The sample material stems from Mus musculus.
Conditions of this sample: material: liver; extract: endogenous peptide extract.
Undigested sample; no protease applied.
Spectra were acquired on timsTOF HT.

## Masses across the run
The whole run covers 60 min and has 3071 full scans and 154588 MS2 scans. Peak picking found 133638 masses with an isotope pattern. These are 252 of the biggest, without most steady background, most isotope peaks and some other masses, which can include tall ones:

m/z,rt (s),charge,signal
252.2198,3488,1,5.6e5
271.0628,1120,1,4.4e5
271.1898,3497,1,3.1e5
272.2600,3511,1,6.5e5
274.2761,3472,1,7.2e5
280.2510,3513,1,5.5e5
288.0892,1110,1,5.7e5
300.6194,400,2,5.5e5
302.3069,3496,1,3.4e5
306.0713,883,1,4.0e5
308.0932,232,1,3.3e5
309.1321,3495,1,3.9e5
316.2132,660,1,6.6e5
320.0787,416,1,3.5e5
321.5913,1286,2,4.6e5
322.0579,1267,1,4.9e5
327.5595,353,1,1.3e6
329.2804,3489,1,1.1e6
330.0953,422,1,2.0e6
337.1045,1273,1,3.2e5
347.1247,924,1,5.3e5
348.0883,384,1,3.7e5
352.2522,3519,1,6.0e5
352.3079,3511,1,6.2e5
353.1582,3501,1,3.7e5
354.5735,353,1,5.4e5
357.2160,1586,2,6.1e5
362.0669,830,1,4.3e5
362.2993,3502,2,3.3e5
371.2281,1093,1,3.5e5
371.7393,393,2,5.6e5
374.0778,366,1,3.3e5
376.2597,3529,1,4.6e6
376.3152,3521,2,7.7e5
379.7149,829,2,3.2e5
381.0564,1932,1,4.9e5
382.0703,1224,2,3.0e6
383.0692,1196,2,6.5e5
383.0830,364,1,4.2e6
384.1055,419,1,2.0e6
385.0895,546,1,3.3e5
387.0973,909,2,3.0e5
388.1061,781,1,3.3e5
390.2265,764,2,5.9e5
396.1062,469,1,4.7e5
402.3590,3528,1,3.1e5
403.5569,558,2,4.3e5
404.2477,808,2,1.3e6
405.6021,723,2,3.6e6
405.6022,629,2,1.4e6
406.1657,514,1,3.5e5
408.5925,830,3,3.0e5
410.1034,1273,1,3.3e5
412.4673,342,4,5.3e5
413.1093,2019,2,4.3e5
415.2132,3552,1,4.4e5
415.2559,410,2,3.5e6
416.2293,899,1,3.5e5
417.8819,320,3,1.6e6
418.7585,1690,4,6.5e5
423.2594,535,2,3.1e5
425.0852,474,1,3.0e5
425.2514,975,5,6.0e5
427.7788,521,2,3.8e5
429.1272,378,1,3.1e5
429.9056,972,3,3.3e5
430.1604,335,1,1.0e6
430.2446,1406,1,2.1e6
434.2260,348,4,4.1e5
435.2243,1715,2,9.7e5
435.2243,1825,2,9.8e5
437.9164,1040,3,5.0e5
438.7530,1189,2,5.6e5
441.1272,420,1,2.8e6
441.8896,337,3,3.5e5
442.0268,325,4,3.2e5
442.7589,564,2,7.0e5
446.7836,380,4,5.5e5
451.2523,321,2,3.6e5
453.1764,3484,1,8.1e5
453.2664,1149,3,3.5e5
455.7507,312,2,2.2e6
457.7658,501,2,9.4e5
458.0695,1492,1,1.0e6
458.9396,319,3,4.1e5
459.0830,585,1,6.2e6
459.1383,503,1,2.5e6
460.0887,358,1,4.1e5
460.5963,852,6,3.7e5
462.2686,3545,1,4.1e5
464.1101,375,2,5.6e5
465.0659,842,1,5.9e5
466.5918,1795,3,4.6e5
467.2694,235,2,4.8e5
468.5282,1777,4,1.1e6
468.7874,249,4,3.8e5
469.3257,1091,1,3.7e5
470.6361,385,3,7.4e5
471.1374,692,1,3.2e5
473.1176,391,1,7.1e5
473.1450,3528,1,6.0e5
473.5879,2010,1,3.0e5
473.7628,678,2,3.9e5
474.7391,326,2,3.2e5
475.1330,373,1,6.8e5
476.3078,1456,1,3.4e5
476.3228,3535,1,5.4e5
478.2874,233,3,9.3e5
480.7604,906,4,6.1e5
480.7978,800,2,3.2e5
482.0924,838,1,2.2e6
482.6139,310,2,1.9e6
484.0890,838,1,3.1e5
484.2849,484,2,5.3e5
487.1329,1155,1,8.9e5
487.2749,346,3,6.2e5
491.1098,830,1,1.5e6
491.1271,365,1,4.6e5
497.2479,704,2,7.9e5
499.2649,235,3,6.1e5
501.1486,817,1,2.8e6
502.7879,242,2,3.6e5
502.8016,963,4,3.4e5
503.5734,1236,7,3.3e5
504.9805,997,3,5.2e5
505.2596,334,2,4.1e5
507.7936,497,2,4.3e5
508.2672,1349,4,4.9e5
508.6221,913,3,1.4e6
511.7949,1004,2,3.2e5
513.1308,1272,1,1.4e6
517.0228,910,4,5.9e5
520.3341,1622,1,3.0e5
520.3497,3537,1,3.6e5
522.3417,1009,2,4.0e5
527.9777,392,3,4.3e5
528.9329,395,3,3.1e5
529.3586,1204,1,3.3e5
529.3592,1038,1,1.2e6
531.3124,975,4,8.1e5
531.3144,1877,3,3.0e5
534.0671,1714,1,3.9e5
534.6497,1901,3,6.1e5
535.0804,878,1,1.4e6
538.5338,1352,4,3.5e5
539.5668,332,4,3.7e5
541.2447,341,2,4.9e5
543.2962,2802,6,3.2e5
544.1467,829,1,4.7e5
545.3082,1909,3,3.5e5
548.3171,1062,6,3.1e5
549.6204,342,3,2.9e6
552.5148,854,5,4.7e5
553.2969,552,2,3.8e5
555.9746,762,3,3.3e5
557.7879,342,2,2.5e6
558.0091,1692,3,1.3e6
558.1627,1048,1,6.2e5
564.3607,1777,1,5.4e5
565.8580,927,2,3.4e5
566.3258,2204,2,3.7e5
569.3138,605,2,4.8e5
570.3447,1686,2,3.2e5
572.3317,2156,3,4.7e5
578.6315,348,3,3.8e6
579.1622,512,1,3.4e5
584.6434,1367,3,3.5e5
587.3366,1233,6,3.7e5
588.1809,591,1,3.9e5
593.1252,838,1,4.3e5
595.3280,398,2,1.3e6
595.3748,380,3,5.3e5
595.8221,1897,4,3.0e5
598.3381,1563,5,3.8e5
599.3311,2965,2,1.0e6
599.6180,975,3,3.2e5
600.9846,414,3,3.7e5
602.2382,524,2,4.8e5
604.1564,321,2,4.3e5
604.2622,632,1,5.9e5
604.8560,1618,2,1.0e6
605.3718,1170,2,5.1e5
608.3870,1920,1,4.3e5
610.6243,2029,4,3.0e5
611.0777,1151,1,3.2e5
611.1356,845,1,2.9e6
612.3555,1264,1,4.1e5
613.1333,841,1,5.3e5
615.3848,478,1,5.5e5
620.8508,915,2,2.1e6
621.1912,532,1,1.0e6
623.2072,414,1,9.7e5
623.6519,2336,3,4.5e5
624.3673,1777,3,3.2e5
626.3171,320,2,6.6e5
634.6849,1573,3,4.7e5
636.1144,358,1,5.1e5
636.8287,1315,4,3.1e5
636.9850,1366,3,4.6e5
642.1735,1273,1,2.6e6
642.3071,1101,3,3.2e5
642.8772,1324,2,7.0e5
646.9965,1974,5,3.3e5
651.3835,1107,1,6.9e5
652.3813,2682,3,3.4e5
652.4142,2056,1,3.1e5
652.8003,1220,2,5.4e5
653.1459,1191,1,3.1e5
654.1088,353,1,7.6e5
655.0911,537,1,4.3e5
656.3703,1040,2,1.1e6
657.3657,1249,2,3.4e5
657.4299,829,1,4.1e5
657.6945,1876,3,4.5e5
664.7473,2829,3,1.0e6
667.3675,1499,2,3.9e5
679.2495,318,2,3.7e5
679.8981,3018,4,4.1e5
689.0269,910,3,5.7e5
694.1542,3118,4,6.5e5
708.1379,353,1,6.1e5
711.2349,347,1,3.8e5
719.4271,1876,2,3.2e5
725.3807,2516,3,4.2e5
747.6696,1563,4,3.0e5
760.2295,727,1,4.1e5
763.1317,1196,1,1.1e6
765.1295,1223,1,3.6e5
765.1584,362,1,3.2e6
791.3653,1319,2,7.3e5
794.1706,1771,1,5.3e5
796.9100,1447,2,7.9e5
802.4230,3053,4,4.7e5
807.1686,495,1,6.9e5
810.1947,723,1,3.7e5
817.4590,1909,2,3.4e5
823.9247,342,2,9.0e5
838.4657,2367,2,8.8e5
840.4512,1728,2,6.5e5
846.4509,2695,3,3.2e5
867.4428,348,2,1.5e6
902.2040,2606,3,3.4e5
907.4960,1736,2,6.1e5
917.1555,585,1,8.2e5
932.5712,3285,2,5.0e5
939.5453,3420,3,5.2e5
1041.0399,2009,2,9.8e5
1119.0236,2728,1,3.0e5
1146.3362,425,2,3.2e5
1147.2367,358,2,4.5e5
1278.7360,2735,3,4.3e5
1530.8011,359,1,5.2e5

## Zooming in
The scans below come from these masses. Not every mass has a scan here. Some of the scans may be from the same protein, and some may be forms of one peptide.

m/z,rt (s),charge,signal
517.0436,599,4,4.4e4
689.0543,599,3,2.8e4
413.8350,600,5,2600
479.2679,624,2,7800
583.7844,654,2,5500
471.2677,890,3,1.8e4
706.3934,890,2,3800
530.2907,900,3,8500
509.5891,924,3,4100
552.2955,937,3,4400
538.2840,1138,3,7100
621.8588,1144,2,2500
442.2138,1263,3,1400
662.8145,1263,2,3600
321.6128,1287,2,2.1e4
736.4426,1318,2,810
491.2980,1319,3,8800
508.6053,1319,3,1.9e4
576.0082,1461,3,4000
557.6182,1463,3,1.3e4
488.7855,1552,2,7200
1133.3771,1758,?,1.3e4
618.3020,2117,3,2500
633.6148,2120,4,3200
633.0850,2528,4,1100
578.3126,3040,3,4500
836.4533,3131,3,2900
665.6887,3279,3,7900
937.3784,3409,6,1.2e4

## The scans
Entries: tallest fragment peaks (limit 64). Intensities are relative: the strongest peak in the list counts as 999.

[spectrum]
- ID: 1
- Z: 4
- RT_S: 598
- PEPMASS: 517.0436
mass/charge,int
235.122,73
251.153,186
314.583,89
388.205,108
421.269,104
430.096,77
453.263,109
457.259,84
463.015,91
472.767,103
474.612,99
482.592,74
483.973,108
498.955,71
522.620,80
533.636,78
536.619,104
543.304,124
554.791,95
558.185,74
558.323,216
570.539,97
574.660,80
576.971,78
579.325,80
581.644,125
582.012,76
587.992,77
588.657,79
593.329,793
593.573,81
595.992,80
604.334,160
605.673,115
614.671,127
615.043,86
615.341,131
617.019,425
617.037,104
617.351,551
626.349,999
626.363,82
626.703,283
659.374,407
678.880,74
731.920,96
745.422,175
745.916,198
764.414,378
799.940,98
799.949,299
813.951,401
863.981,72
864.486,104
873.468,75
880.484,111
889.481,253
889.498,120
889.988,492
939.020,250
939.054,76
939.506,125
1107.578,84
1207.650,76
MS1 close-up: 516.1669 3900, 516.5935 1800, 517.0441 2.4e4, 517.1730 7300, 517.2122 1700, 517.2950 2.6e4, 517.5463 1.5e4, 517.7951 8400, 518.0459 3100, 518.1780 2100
Call: LHHAVIPHGKGGRSSVSGVVA
Reliability: 90%
Assignments:
ion	m/z
b2	251.153
b3	388.205
b8^2	453.263
b9-H2O^2	472.767
y12-H2O^2	543.304
b5	558.323
b18^3	593.329
y19^3	605.673
b19^3	626.349
b20^3	659.374
y16-H2O^2	745.422
y16-NH3^2	745.916
b18-H2O^2	880.484
b18^2	889.481
b18^2 13C	889.988
b19^2	939.020

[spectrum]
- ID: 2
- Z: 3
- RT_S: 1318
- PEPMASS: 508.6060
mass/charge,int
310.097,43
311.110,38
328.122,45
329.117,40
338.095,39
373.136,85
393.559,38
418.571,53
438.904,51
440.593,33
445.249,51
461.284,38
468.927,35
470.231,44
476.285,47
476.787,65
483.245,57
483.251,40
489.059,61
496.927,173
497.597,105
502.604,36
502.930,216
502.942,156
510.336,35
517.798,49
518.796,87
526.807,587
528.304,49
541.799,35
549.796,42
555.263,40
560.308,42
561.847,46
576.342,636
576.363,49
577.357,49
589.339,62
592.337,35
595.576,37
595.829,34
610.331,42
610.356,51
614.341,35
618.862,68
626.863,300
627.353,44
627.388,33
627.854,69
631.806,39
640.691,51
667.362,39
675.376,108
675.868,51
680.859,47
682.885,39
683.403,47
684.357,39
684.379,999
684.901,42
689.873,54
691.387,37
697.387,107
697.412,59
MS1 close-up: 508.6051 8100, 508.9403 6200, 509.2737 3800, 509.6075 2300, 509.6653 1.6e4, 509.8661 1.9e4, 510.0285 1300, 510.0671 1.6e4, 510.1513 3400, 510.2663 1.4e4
Call: (ac)-NDTVTIRTRKFM
Reliability: 60%
Alternative assignments: (ac)-NDTVTLRTRKFM - 35%
Mass alone cannot separate the I and L versions.
Assignments (top candidate):
ion	m/z
b3	373.136
y7^2	476.285
precursor-H2O^3	502.604
precursor-NH3^3	502.930
y8-H2O^2	517.798
y8^2	526.807
y9^2	576.342
b10^2	614.341
y10^2	626.863
y11-H2O^2	675.376
y11-NH3^2	675.868
y11^2	684.379

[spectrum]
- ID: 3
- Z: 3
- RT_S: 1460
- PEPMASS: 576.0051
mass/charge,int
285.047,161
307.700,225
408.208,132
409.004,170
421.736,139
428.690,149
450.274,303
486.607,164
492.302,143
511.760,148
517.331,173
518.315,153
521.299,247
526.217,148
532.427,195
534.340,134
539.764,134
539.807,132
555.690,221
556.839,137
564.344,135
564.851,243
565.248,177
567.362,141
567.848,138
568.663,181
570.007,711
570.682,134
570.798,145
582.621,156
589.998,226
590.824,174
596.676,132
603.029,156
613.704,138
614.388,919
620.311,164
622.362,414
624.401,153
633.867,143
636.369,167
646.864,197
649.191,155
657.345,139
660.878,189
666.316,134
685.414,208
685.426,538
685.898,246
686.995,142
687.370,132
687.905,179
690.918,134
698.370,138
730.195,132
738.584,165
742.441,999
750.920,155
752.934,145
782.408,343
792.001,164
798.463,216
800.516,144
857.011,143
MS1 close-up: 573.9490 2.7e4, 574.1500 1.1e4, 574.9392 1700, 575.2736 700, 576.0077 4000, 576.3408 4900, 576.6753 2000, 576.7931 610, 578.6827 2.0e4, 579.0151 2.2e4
Call: ELLKDNSKLAPALSVK
Reliability: 90%
Assignments:
ion	m/z
y6^2	307.700
y5	517.331
b9^2	521.299
y11^2	564.344
precursor-H2O^3	570.007
y6	614.388
y7	685.426
y13^2	685.898
y14^2	742.441
b7-H2O	782.408

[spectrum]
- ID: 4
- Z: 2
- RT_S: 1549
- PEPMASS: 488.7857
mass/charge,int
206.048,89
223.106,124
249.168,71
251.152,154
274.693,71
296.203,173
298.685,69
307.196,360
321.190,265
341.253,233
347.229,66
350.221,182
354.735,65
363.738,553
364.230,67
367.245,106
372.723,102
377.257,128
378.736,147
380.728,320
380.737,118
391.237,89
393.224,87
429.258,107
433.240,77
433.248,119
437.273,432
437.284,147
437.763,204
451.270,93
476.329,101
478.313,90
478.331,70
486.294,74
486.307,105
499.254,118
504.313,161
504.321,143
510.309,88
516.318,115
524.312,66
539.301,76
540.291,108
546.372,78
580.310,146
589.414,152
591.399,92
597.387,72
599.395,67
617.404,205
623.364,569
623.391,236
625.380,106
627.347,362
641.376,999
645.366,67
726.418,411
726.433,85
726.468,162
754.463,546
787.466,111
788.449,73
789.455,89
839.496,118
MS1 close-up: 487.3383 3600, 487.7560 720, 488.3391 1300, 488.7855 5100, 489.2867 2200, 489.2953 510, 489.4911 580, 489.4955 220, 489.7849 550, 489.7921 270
Call: HLVKYIFG
Reliability: 99%
Assignments:
ion	m/z
y2	223.106
b2	251.152
b5^2	321.190
int. LVK	341.253
b3	350.221
int. VKY	391.237
b7^2	451.270
b4	478.313
y4	499.254
int. LVKY	504.321
b5-H2O	623.364
y5	627.347
b5	641.376
y6	726.418
a6	726.468
b6	754.463
y7	839.496

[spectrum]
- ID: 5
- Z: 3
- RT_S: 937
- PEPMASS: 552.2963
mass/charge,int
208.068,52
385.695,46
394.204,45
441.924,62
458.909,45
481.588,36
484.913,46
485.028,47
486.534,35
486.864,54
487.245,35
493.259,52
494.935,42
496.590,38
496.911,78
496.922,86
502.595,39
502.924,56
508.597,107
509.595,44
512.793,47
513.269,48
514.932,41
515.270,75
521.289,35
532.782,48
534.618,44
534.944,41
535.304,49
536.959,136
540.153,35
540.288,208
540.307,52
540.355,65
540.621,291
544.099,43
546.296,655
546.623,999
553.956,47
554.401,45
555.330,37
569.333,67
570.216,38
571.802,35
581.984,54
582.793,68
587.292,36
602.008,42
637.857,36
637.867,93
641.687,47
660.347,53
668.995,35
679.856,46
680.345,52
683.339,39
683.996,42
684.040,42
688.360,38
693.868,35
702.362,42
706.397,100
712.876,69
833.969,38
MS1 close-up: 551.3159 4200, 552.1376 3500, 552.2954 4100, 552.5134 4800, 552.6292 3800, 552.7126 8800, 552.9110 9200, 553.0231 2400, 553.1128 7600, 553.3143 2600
Call: ENHHLRVSFSKSTI
Reliability: 99%
Assignments:
ion	m/z
b6-NH3^2	385.695
b6^2	394.204
b8^2	487.245
y9^2	512.793
y5	535.304
precursor-H2O^3	546.296
precursor-NH3^3	546.623
y10^2	569.333
y11^2	637.867
y12^2	706.397

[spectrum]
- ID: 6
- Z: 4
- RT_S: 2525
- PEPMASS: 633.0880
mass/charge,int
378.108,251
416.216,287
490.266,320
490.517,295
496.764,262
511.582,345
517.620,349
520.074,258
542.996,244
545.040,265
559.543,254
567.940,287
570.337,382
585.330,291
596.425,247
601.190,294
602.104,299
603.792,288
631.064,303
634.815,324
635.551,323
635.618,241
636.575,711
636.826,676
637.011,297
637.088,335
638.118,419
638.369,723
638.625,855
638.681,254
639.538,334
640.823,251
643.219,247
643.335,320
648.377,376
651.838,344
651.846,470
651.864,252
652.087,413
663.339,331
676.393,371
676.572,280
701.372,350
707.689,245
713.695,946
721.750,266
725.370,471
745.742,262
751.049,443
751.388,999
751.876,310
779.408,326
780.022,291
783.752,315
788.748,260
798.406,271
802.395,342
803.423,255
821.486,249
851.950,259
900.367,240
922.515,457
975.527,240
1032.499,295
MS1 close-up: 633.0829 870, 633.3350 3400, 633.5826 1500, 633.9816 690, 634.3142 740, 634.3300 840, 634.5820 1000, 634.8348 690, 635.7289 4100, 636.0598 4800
Call: ATKDPDAVGKTFAFTGPNRYLLF
Reliability: 90%
Assignments:
ion	m/z
b4	416.216
y8^2	490.266
b13-NH3^2	643.335
b13^2	651.838
b14^2	725.370
b21^3	751.049
b21^3 13C	751.388
b22^3	788.748
b8	798.406
y7	922.515

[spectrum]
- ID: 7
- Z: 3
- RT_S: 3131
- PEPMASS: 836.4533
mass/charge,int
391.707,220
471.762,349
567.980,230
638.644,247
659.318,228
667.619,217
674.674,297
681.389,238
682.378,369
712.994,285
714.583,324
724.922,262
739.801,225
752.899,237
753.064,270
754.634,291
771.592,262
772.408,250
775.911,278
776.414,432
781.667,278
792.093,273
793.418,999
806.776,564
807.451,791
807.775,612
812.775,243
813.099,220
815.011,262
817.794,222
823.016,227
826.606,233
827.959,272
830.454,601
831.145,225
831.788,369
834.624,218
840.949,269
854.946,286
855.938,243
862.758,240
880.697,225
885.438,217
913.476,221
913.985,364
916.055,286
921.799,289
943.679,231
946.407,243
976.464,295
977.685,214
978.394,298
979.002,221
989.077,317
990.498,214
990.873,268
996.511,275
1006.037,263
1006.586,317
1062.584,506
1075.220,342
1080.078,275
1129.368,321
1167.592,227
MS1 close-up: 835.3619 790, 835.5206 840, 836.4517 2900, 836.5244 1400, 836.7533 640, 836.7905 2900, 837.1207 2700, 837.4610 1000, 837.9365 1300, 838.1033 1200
Call: APSQLALFSVSDKTGLVEFARSLA
Reliability: 60%
Alternative assignments: other - 40%
Assignments:
ion	m/z
b7	681.389
y7	793.418
y23^3	812.775
precursor-H2O^3	830.454
b18-H2O^2	913.476
y17^2	913.985
y19^2	1006.037
y10	1062.584

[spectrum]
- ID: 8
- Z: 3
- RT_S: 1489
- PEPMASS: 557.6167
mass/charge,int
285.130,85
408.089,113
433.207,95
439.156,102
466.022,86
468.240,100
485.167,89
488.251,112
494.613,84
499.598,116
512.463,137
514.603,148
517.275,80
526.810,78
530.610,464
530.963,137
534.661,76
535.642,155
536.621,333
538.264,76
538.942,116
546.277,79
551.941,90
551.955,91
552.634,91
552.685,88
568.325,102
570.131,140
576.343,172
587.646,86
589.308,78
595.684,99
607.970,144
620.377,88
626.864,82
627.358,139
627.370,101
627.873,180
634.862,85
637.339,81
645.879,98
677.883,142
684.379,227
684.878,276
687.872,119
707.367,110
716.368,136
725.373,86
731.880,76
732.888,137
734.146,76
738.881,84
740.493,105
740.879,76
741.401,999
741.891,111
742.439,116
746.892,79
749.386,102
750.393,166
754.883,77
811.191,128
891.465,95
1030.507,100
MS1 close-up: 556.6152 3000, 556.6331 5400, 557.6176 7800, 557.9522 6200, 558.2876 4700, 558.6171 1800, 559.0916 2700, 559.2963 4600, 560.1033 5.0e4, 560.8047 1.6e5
Call: (ac)-M(ox)NDTVTIRTRKFM
Reliability: 60%
Alternative assignments: (ac)-M(ox)NDTVTLRTRKFM - 35%
Mass alone cannot separate the I and L versions.
Assignments (top candidate):
ion	m/z
y8^2	526.810
precursor-NH3^3	551.941
y9^2	576.343
y10^2	626.864
y10^2 13C	627.370
y11^2	684.379
y11^2 13C	684.878
b11^2	687.872
y12-NH3^2	732.888
y12^2	741.401

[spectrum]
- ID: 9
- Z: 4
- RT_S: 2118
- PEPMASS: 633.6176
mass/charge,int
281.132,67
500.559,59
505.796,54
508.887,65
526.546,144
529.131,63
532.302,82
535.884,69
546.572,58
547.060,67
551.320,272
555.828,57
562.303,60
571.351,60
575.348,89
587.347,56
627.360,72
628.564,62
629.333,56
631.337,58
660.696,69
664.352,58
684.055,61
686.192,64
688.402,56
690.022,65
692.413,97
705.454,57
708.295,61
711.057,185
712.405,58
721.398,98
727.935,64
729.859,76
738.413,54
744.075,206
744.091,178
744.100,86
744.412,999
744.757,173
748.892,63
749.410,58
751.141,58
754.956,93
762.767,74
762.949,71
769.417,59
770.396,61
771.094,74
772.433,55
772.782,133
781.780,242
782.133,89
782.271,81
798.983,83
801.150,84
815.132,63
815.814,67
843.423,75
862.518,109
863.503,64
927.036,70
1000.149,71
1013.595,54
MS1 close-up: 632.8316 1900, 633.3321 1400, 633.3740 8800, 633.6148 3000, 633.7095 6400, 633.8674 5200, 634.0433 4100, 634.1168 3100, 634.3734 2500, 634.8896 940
Call: RTQLSWLKKQLAAAKEDYVLVA
Reliability: 90%
Assignments:
ion	m/z
b9^2	571.351
b15^3	575.348
y16^3	587.347
b18^3	711.057
b19^3	744.075
b13^2	762.949
b20^3	781.780
b15^2	862.518
b16^2	927.036
b8	1013.595

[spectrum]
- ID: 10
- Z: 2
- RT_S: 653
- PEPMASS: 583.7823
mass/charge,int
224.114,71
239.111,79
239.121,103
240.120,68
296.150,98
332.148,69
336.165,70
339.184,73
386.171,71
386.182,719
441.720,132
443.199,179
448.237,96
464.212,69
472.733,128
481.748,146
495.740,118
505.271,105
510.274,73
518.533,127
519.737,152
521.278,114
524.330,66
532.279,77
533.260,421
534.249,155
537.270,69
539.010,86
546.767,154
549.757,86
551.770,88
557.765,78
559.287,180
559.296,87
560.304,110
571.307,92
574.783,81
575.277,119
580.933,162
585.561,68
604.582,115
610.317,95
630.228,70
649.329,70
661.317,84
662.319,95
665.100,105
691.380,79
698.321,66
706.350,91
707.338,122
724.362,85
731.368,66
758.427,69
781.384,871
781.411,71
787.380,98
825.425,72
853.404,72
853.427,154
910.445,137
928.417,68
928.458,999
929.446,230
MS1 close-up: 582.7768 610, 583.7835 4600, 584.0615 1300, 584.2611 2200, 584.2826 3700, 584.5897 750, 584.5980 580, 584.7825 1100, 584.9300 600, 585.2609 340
Call: THFGGGKTTGFG
Reliability: 99%
Assignments:
ion	m/z
b2	239.111
b3	386.182
b4	443.199
y5-H2O	464.212
b10^2	472.733
y11^2	533.260
precursor-H2O^2	574.783
y6	610.317
y7-H2O	649.329
y8-H2O	706.350
y8-NH3	707.338
y8	724.362
y9	781.384
y10-H2O	910.445
y10	928.458

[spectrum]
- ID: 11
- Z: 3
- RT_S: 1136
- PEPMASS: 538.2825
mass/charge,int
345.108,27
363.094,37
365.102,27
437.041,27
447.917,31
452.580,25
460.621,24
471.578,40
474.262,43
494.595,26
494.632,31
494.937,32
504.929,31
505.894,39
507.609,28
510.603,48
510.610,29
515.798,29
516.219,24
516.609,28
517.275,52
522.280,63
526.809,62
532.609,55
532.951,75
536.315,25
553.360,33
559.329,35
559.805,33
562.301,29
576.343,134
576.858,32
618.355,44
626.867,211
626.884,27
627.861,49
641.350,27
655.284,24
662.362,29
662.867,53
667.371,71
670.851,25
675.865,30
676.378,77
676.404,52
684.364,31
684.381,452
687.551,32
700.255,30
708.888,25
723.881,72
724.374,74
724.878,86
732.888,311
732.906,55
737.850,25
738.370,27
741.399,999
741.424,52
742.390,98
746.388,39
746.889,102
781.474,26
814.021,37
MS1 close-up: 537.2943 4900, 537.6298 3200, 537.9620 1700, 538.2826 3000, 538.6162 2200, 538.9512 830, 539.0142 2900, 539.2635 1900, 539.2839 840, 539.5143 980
Call: MNDTVTIRTRKFM
Reliability: 55%
Alternative assignments: MNDTVTLRTRKFM - 35%
Mass alone cannot separate the I and L versions.
Assignments (top candidate):
ion	m/z
y8^2	526.809
precursor-NH3^3	532.609
y9^2	576.343
y10-NH3^2	618.355
y10^2	626.867
y11-NH3^2	675.865
y11^2	684.381
b12-NH3^2	723.881
y12-NH3^2	732.888
y12^2	741.399

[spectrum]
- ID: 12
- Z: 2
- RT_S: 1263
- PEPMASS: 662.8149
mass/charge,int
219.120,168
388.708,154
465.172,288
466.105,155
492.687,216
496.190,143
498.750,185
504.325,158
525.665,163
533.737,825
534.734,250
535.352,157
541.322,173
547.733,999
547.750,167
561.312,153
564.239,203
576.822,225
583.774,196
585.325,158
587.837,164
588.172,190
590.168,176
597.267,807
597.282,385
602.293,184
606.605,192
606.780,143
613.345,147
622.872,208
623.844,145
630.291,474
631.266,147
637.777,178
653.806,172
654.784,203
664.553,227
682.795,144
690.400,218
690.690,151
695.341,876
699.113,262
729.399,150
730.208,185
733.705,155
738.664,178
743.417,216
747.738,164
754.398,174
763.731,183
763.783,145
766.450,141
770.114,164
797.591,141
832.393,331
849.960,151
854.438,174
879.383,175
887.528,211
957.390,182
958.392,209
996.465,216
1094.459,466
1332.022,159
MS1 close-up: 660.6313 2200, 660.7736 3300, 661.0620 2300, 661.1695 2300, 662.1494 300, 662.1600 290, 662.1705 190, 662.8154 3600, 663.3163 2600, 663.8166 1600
Call: SELYHPDDHVL
Reliability: 98%
Assignments:
ion	m/z
int. HPDD	465.172
b9^2	547.733
int. PDDHV	564.239
b10^2	597.267
a5	602.293
b5	630.291
precursor-H2O^2	653.806
y6	695.341
y7	832.393
b8	957.390
b8 13C	958.392
b9	1094.459

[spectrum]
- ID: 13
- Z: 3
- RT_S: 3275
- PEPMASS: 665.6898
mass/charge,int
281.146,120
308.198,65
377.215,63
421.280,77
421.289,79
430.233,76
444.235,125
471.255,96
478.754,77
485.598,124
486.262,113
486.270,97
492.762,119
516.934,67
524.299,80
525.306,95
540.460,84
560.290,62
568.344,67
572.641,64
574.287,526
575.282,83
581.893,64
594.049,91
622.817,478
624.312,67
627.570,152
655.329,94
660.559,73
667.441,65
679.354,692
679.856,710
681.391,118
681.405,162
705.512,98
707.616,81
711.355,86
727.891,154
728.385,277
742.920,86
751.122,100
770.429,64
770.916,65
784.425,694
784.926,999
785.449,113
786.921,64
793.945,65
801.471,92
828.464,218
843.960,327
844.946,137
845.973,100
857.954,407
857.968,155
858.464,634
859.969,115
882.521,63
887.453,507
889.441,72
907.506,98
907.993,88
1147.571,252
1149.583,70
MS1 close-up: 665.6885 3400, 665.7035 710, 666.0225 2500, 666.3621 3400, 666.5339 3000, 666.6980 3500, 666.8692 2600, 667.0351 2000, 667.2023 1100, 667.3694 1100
Call: MTHRTFIPYPLPLFVY
Reliability: 99%
Assignments:
ion	m/z
y2	281.146
int. PLP	308.198
int. PLPL	421.280
b7^2	444.235
b8^2	492.762
b9^2	574.287
b10^2	622.817
b11^2	679.354
b11^2 13C	679.856
b12^2	727.891
b13^2	784.425
b13^2 13C	784.926
b14^2	857.954
b14^2 13C	858.464
b7	887.453
b15^2	907.506
b9	1147.571

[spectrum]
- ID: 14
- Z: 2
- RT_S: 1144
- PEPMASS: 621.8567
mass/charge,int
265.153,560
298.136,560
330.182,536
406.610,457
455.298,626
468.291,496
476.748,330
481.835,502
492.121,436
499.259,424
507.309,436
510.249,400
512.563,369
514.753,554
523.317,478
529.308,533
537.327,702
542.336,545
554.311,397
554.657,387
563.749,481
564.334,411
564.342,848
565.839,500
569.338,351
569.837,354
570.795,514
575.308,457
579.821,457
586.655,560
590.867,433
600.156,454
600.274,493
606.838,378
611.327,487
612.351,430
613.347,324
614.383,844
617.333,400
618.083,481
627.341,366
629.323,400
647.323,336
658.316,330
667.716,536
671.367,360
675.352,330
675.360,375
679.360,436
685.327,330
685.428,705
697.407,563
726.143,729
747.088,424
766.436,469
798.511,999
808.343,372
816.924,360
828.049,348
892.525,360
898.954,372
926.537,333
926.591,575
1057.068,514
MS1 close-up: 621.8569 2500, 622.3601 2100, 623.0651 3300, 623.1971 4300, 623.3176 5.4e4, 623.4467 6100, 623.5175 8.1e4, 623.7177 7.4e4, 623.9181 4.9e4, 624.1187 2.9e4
Compared with scan 3, this peptide measures about 483.29 Da lighter. Recurring here: scan 3's y6, y7 and y11^2.
Call: DNSKLAPALSVK
Reliability: 90%
Assignments:
ion	m/z
y9-NH3^2	455.298
y11^2	564.342
precursor-NH3^2	613.347
y6	614.383
b6	629.323
y7	685.428
y8	798.511
y9	926.591

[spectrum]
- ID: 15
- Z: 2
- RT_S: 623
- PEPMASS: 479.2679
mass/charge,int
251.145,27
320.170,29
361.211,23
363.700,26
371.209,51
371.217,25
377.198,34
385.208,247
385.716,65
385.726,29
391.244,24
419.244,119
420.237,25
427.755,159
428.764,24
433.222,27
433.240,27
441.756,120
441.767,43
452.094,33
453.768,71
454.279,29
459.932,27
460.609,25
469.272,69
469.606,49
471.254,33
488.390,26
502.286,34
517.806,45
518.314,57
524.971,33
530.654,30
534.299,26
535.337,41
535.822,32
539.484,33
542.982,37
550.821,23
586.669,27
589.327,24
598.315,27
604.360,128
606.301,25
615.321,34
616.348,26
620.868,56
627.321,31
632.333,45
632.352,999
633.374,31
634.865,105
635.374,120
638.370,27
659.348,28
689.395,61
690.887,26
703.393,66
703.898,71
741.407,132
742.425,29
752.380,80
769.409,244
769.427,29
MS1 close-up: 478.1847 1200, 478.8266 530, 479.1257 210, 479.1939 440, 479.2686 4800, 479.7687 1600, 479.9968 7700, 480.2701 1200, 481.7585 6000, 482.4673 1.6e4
Call: RYVVNHLG
Reliability: 99%
Assignments:
ion	m/z
b4-NH3^2	251.145
b2	320.170
b6^2	385.208
a3	391.244
b3	419.244
b7-NH3^2	433.240
b7^2	441.756
b4	518.314
a5	604.360
b5-NH3	615.321
b5	632.352
y6	638.370
b6-NH3	752.380
b6	769.409

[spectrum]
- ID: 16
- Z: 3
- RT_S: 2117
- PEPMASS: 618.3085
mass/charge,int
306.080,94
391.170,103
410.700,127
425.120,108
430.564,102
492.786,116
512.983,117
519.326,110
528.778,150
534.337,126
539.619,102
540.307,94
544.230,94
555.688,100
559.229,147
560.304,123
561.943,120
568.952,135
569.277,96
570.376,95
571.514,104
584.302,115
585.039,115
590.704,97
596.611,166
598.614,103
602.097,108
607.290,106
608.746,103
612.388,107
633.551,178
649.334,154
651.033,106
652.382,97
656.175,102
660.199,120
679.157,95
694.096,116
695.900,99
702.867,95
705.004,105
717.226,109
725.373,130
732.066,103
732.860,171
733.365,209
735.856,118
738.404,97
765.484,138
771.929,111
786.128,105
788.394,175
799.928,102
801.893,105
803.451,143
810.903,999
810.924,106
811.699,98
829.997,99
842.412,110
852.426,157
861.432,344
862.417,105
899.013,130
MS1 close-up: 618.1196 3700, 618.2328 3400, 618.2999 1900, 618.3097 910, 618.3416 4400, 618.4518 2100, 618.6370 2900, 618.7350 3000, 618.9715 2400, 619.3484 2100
Call: unknown

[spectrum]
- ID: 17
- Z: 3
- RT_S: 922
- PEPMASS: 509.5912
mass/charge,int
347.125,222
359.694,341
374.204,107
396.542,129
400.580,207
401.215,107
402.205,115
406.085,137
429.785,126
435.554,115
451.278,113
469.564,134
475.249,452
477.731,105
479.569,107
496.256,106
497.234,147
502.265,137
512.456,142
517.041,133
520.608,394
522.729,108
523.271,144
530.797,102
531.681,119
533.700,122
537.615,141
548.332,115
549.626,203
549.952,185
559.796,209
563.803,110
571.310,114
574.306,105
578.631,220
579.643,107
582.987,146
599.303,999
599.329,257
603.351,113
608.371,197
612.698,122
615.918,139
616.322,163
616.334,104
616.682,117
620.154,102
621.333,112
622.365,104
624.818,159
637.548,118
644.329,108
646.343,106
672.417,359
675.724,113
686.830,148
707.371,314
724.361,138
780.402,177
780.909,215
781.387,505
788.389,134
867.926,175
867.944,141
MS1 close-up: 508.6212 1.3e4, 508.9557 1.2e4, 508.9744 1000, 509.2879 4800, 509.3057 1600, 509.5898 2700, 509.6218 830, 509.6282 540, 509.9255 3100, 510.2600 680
Compared with scan 10, this peptide measures about 360.20 Da heavier. Shared peaks include that scan's y8 and y9. Moved by the same mass: scan 10's b2 to 599.303 (b5 here).
Call: GFRTHFGGGKTTGFG
Reliability: 90%
Assignments:
ion	m/z
b7^2	402.205
b10^2	523.271
a5	571.310
b5	599.303
y8	724.361
y9	781.387

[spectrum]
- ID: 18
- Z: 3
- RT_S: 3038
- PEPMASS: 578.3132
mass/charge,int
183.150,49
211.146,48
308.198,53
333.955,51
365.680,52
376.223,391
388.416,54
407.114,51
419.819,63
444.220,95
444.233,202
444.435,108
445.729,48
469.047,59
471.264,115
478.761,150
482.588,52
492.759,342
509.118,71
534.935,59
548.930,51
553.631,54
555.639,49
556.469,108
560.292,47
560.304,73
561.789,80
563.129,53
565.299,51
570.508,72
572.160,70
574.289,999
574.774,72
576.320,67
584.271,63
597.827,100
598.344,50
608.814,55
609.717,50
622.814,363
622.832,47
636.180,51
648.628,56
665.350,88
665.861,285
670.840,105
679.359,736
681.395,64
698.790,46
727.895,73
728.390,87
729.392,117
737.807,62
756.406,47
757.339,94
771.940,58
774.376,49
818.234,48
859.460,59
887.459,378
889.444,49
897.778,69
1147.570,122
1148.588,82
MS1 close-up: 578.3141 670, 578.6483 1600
Against scan 13, the neutral mass is about 262.13 Da lighter. Shared peaks include scan 13's b7, b7^2, b8^2, b9, b9^2, b10^2, b11^2 and b12^2.
Call: MTHRTFIPYPLPLF
Reliability: 99%
Assignments:
ion	m/z
int. IP-CO	183.150
int. IP	211.146
int. PLP	308.198
y3	376.223
b7^2	444.233
int. IPYP	471.264
b8^2	492.759
b9^2	574.289
b10^2	622.814
b11-NH3^2	670.840
b11^2	679.359
int. PYPLPL	681.395
b12^2	727.895
b12^2 13C	728.390
b6-NH3	757.339
b6	774.376
a7	859.460
b7	887.459
b9	1147.570

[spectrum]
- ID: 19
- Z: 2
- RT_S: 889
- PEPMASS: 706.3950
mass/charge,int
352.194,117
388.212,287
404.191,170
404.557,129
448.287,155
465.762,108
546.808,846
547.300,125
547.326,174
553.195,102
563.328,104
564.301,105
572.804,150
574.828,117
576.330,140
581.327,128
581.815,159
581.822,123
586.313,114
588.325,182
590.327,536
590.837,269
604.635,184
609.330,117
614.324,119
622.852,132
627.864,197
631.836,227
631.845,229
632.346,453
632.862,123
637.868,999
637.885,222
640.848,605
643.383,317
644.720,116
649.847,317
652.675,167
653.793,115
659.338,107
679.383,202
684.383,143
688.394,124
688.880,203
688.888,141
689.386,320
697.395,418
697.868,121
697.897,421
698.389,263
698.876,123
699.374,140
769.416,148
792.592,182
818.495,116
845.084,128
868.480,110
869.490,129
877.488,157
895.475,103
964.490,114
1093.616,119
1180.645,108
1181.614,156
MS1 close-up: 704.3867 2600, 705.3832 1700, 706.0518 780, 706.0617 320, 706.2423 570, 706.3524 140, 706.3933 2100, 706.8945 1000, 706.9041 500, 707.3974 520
Call: HHLRVSFSKSTI
Reliability: 95%
Assignments:
ion	m/z
b3	388.212
y4	448.287
b9^2	546.808
b10-H2O^2	581.327
b10-NH3^2	581.815
b10^2	590.327
b11-H2O^2	631.845
b11-NH3^2	632.346
y11^2	637.868
b11^2	640.848
b5	643.383
precursor-H2O^2	697.395
precursor-NH3^2	697.897
y7	769.416
y8	868.480
b7	877.488

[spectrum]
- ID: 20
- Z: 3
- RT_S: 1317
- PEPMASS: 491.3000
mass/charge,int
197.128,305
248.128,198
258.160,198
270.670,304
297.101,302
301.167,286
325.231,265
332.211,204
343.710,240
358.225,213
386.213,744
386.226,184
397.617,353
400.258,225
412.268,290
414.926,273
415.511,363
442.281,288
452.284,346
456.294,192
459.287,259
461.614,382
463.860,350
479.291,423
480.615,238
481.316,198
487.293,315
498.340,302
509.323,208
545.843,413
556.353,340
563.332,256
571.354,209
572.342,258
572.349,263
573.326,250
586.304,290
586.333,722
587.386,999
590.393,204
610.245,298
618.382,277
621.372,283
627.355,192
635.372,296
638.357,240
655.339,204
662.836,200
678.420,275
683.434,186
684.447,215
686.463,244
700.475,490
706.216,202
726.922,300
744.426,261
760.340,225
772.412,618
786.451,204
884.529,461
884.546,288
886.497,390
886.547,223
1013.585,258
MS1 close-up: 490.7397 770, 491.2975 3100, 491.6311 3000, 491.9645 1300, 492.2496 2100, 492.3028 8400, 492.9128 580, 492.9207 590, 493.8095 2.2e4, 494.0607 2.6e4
Call: RTQLSWLKKQLA
Reliability: 99%
Assignments:
ion	m/z
b2	258.160
a3	358.225
b3	386.213
y4	459.287
y8^2	487.293
int. LKKQ	498.340
b9^2	571.354
b5	586.333
y5	587.386
b10^2	635.372
y6-NH3	683.434
y6	700.475
b6	772.412
y7	886.547
b8	1013.585

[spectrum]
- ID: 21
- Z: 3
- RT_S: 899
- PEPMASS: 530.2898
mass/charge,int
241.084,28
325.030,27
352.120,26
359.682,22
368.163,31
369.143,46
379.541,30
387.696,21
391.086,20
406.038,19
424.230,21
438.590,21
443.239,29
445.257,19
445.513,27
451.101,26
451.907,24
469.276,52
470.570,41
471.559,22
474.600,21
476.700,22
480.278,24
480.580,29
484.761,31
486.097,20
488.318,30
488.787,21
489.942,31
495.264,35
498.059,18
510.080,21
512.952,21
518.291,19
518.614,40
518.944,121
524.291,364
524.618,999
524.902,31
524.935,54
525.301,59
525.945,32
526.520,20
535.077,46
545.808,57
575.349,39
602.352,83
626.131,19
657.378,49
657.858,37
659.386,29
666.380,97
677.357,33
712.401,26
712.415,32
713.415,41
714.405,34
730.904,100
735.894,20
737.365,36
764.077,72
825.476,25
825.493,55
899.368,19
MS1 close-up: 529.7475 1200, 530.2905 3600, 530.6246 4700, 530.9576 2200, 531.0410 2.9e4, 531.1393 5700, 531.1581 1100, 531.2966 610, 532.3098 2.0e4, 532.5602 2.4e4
Call: QEQLHQLHSRLIS
Reliability: 99%
Assignments:
ion	m/z
b2-NH3	241.084
b3-NH3	369.143
y4	488.318
precursor-H2O^3	524.291
precursor-NH3^3	524.618
y9^2	545.808
y5	575.349
y10^2	602.352
y11-H2O^2	657.378
y11-NH3^2	657.858
y11^2	666.380
b11-NH3^2	677.357
y6	712.415
y12^2	730.904
y7	825.493

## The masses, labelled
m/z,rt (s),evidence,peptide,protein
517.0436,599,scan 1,LHHAVIPHGKGGRSSVSGVVA,Ndufa9
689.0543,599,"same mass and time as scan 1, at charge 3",LHHAVIPHGKGGRSSVSGVVA,Ndufa9
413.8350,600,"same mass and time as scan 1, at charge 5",LHHAVIPHGKGGRSSVSGVVA,Ndufa9
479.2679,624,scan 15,RYVVNHLG,Ndufa9
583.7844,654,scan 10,THFGGGKTTGFG,Rps24
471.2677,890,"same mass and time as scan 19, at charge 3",HHLRVSFSKSTI,Ptbp2 (or a close relative)
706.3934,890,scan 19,HHLRVSFSKSTI,Ptbp2 (or a close relative)
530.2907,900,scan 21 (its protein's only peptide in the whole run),QEQLHQLHSRLIS,Dctn1 (rests on one peptide)
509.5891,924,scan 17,GFRTHFGGGKTTGFG,Rps24
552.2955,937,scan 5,ENHHLRVSFSKSTI,Ptbp2 (or a close relative)
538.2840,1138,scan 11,MNDTVTIRTRKFM (I or L uncertain),Rps24
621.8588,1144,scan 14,DNSKLAPALSVK,Taldo1
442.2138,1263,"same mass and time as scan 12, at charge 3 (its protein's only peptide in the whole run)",SELYHPDDHVL,Eif2b2 (rests on one peptide)
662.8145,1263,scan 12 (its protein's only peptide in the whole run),SELYHPDDHVL,Eif2b2 (rests on one peptide)
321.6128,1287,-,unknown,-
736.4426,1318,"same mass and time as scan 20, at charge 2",RTQLSWLKKQLA,Acp5
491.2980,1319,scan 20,RTQLSWLKKQLA,Acp5
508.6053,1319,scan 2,(ac)-NDTVTIRTRKFM (I or L uncertain),Rps24
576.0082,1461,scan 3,ELLKDNSKLAPALSVK,Taldo1
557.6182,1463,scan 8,(ac)-M(ox)NDTVTIRTRKFM (I or L uncertain),Rps24
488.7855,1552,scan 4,HLVKYIFG,Ndufa9
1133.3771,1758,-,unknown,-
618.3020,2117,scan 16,unknown,-
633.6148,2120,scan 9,RTQLSWLKKQLAAAKEDYVLVA,Acp5
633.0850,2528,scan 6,ATKDPDAVGKTFAFTGPNRYLLF,Ndufa9
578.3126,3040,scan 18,MTHRTFIPYPLPLF,Ndufa9
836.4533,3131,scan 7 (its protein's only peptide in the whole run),APSQLALFSVSDKTGLVEFARSLA (uncertain),"Atic, if the peptide is right (rests on one peptide)"
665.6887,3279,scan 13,MTHRTFIPYPLPLFVY,Ndufa9
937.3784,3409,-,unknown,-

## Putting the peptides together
- Scans 1, 4, 6, 13, 15 and 18: 6 peptides of NADH dehydrogenase [ubiquinone] 1 alpha subcomplex subunit 9, mitochondrial (Ndufa9, Q9DC69). These scans cover residues 36-56, 67-74 and 252-298 of its 377 residues.
- Scans 2, 8, 10, 11 and 17: 4 peptides of Small ribosomal subunit protein eS24 (Rps24, P62849). These scans cover residues 1-13 and 59-73 of its 133 residues.
- Scans 3 and 14: 2 peptides of Transaldolase (Taldo1, Q93092). These scans cover residues 262-277 of its 337 residues.
- Scans 5 and 19: 2 peptides of Polypyrimidine tract-binding protein 2 (Ptbp2, Q91Z31). These scans cover residues 518-531 of its 531 residues. Each could also come from a close relative.
- Scans 9 and 20: 2 peptides of Tartrate-resistant acid phosphatase type 5 (Acp5, Q05117). These scans cover residues 184-205 of its 327 residues.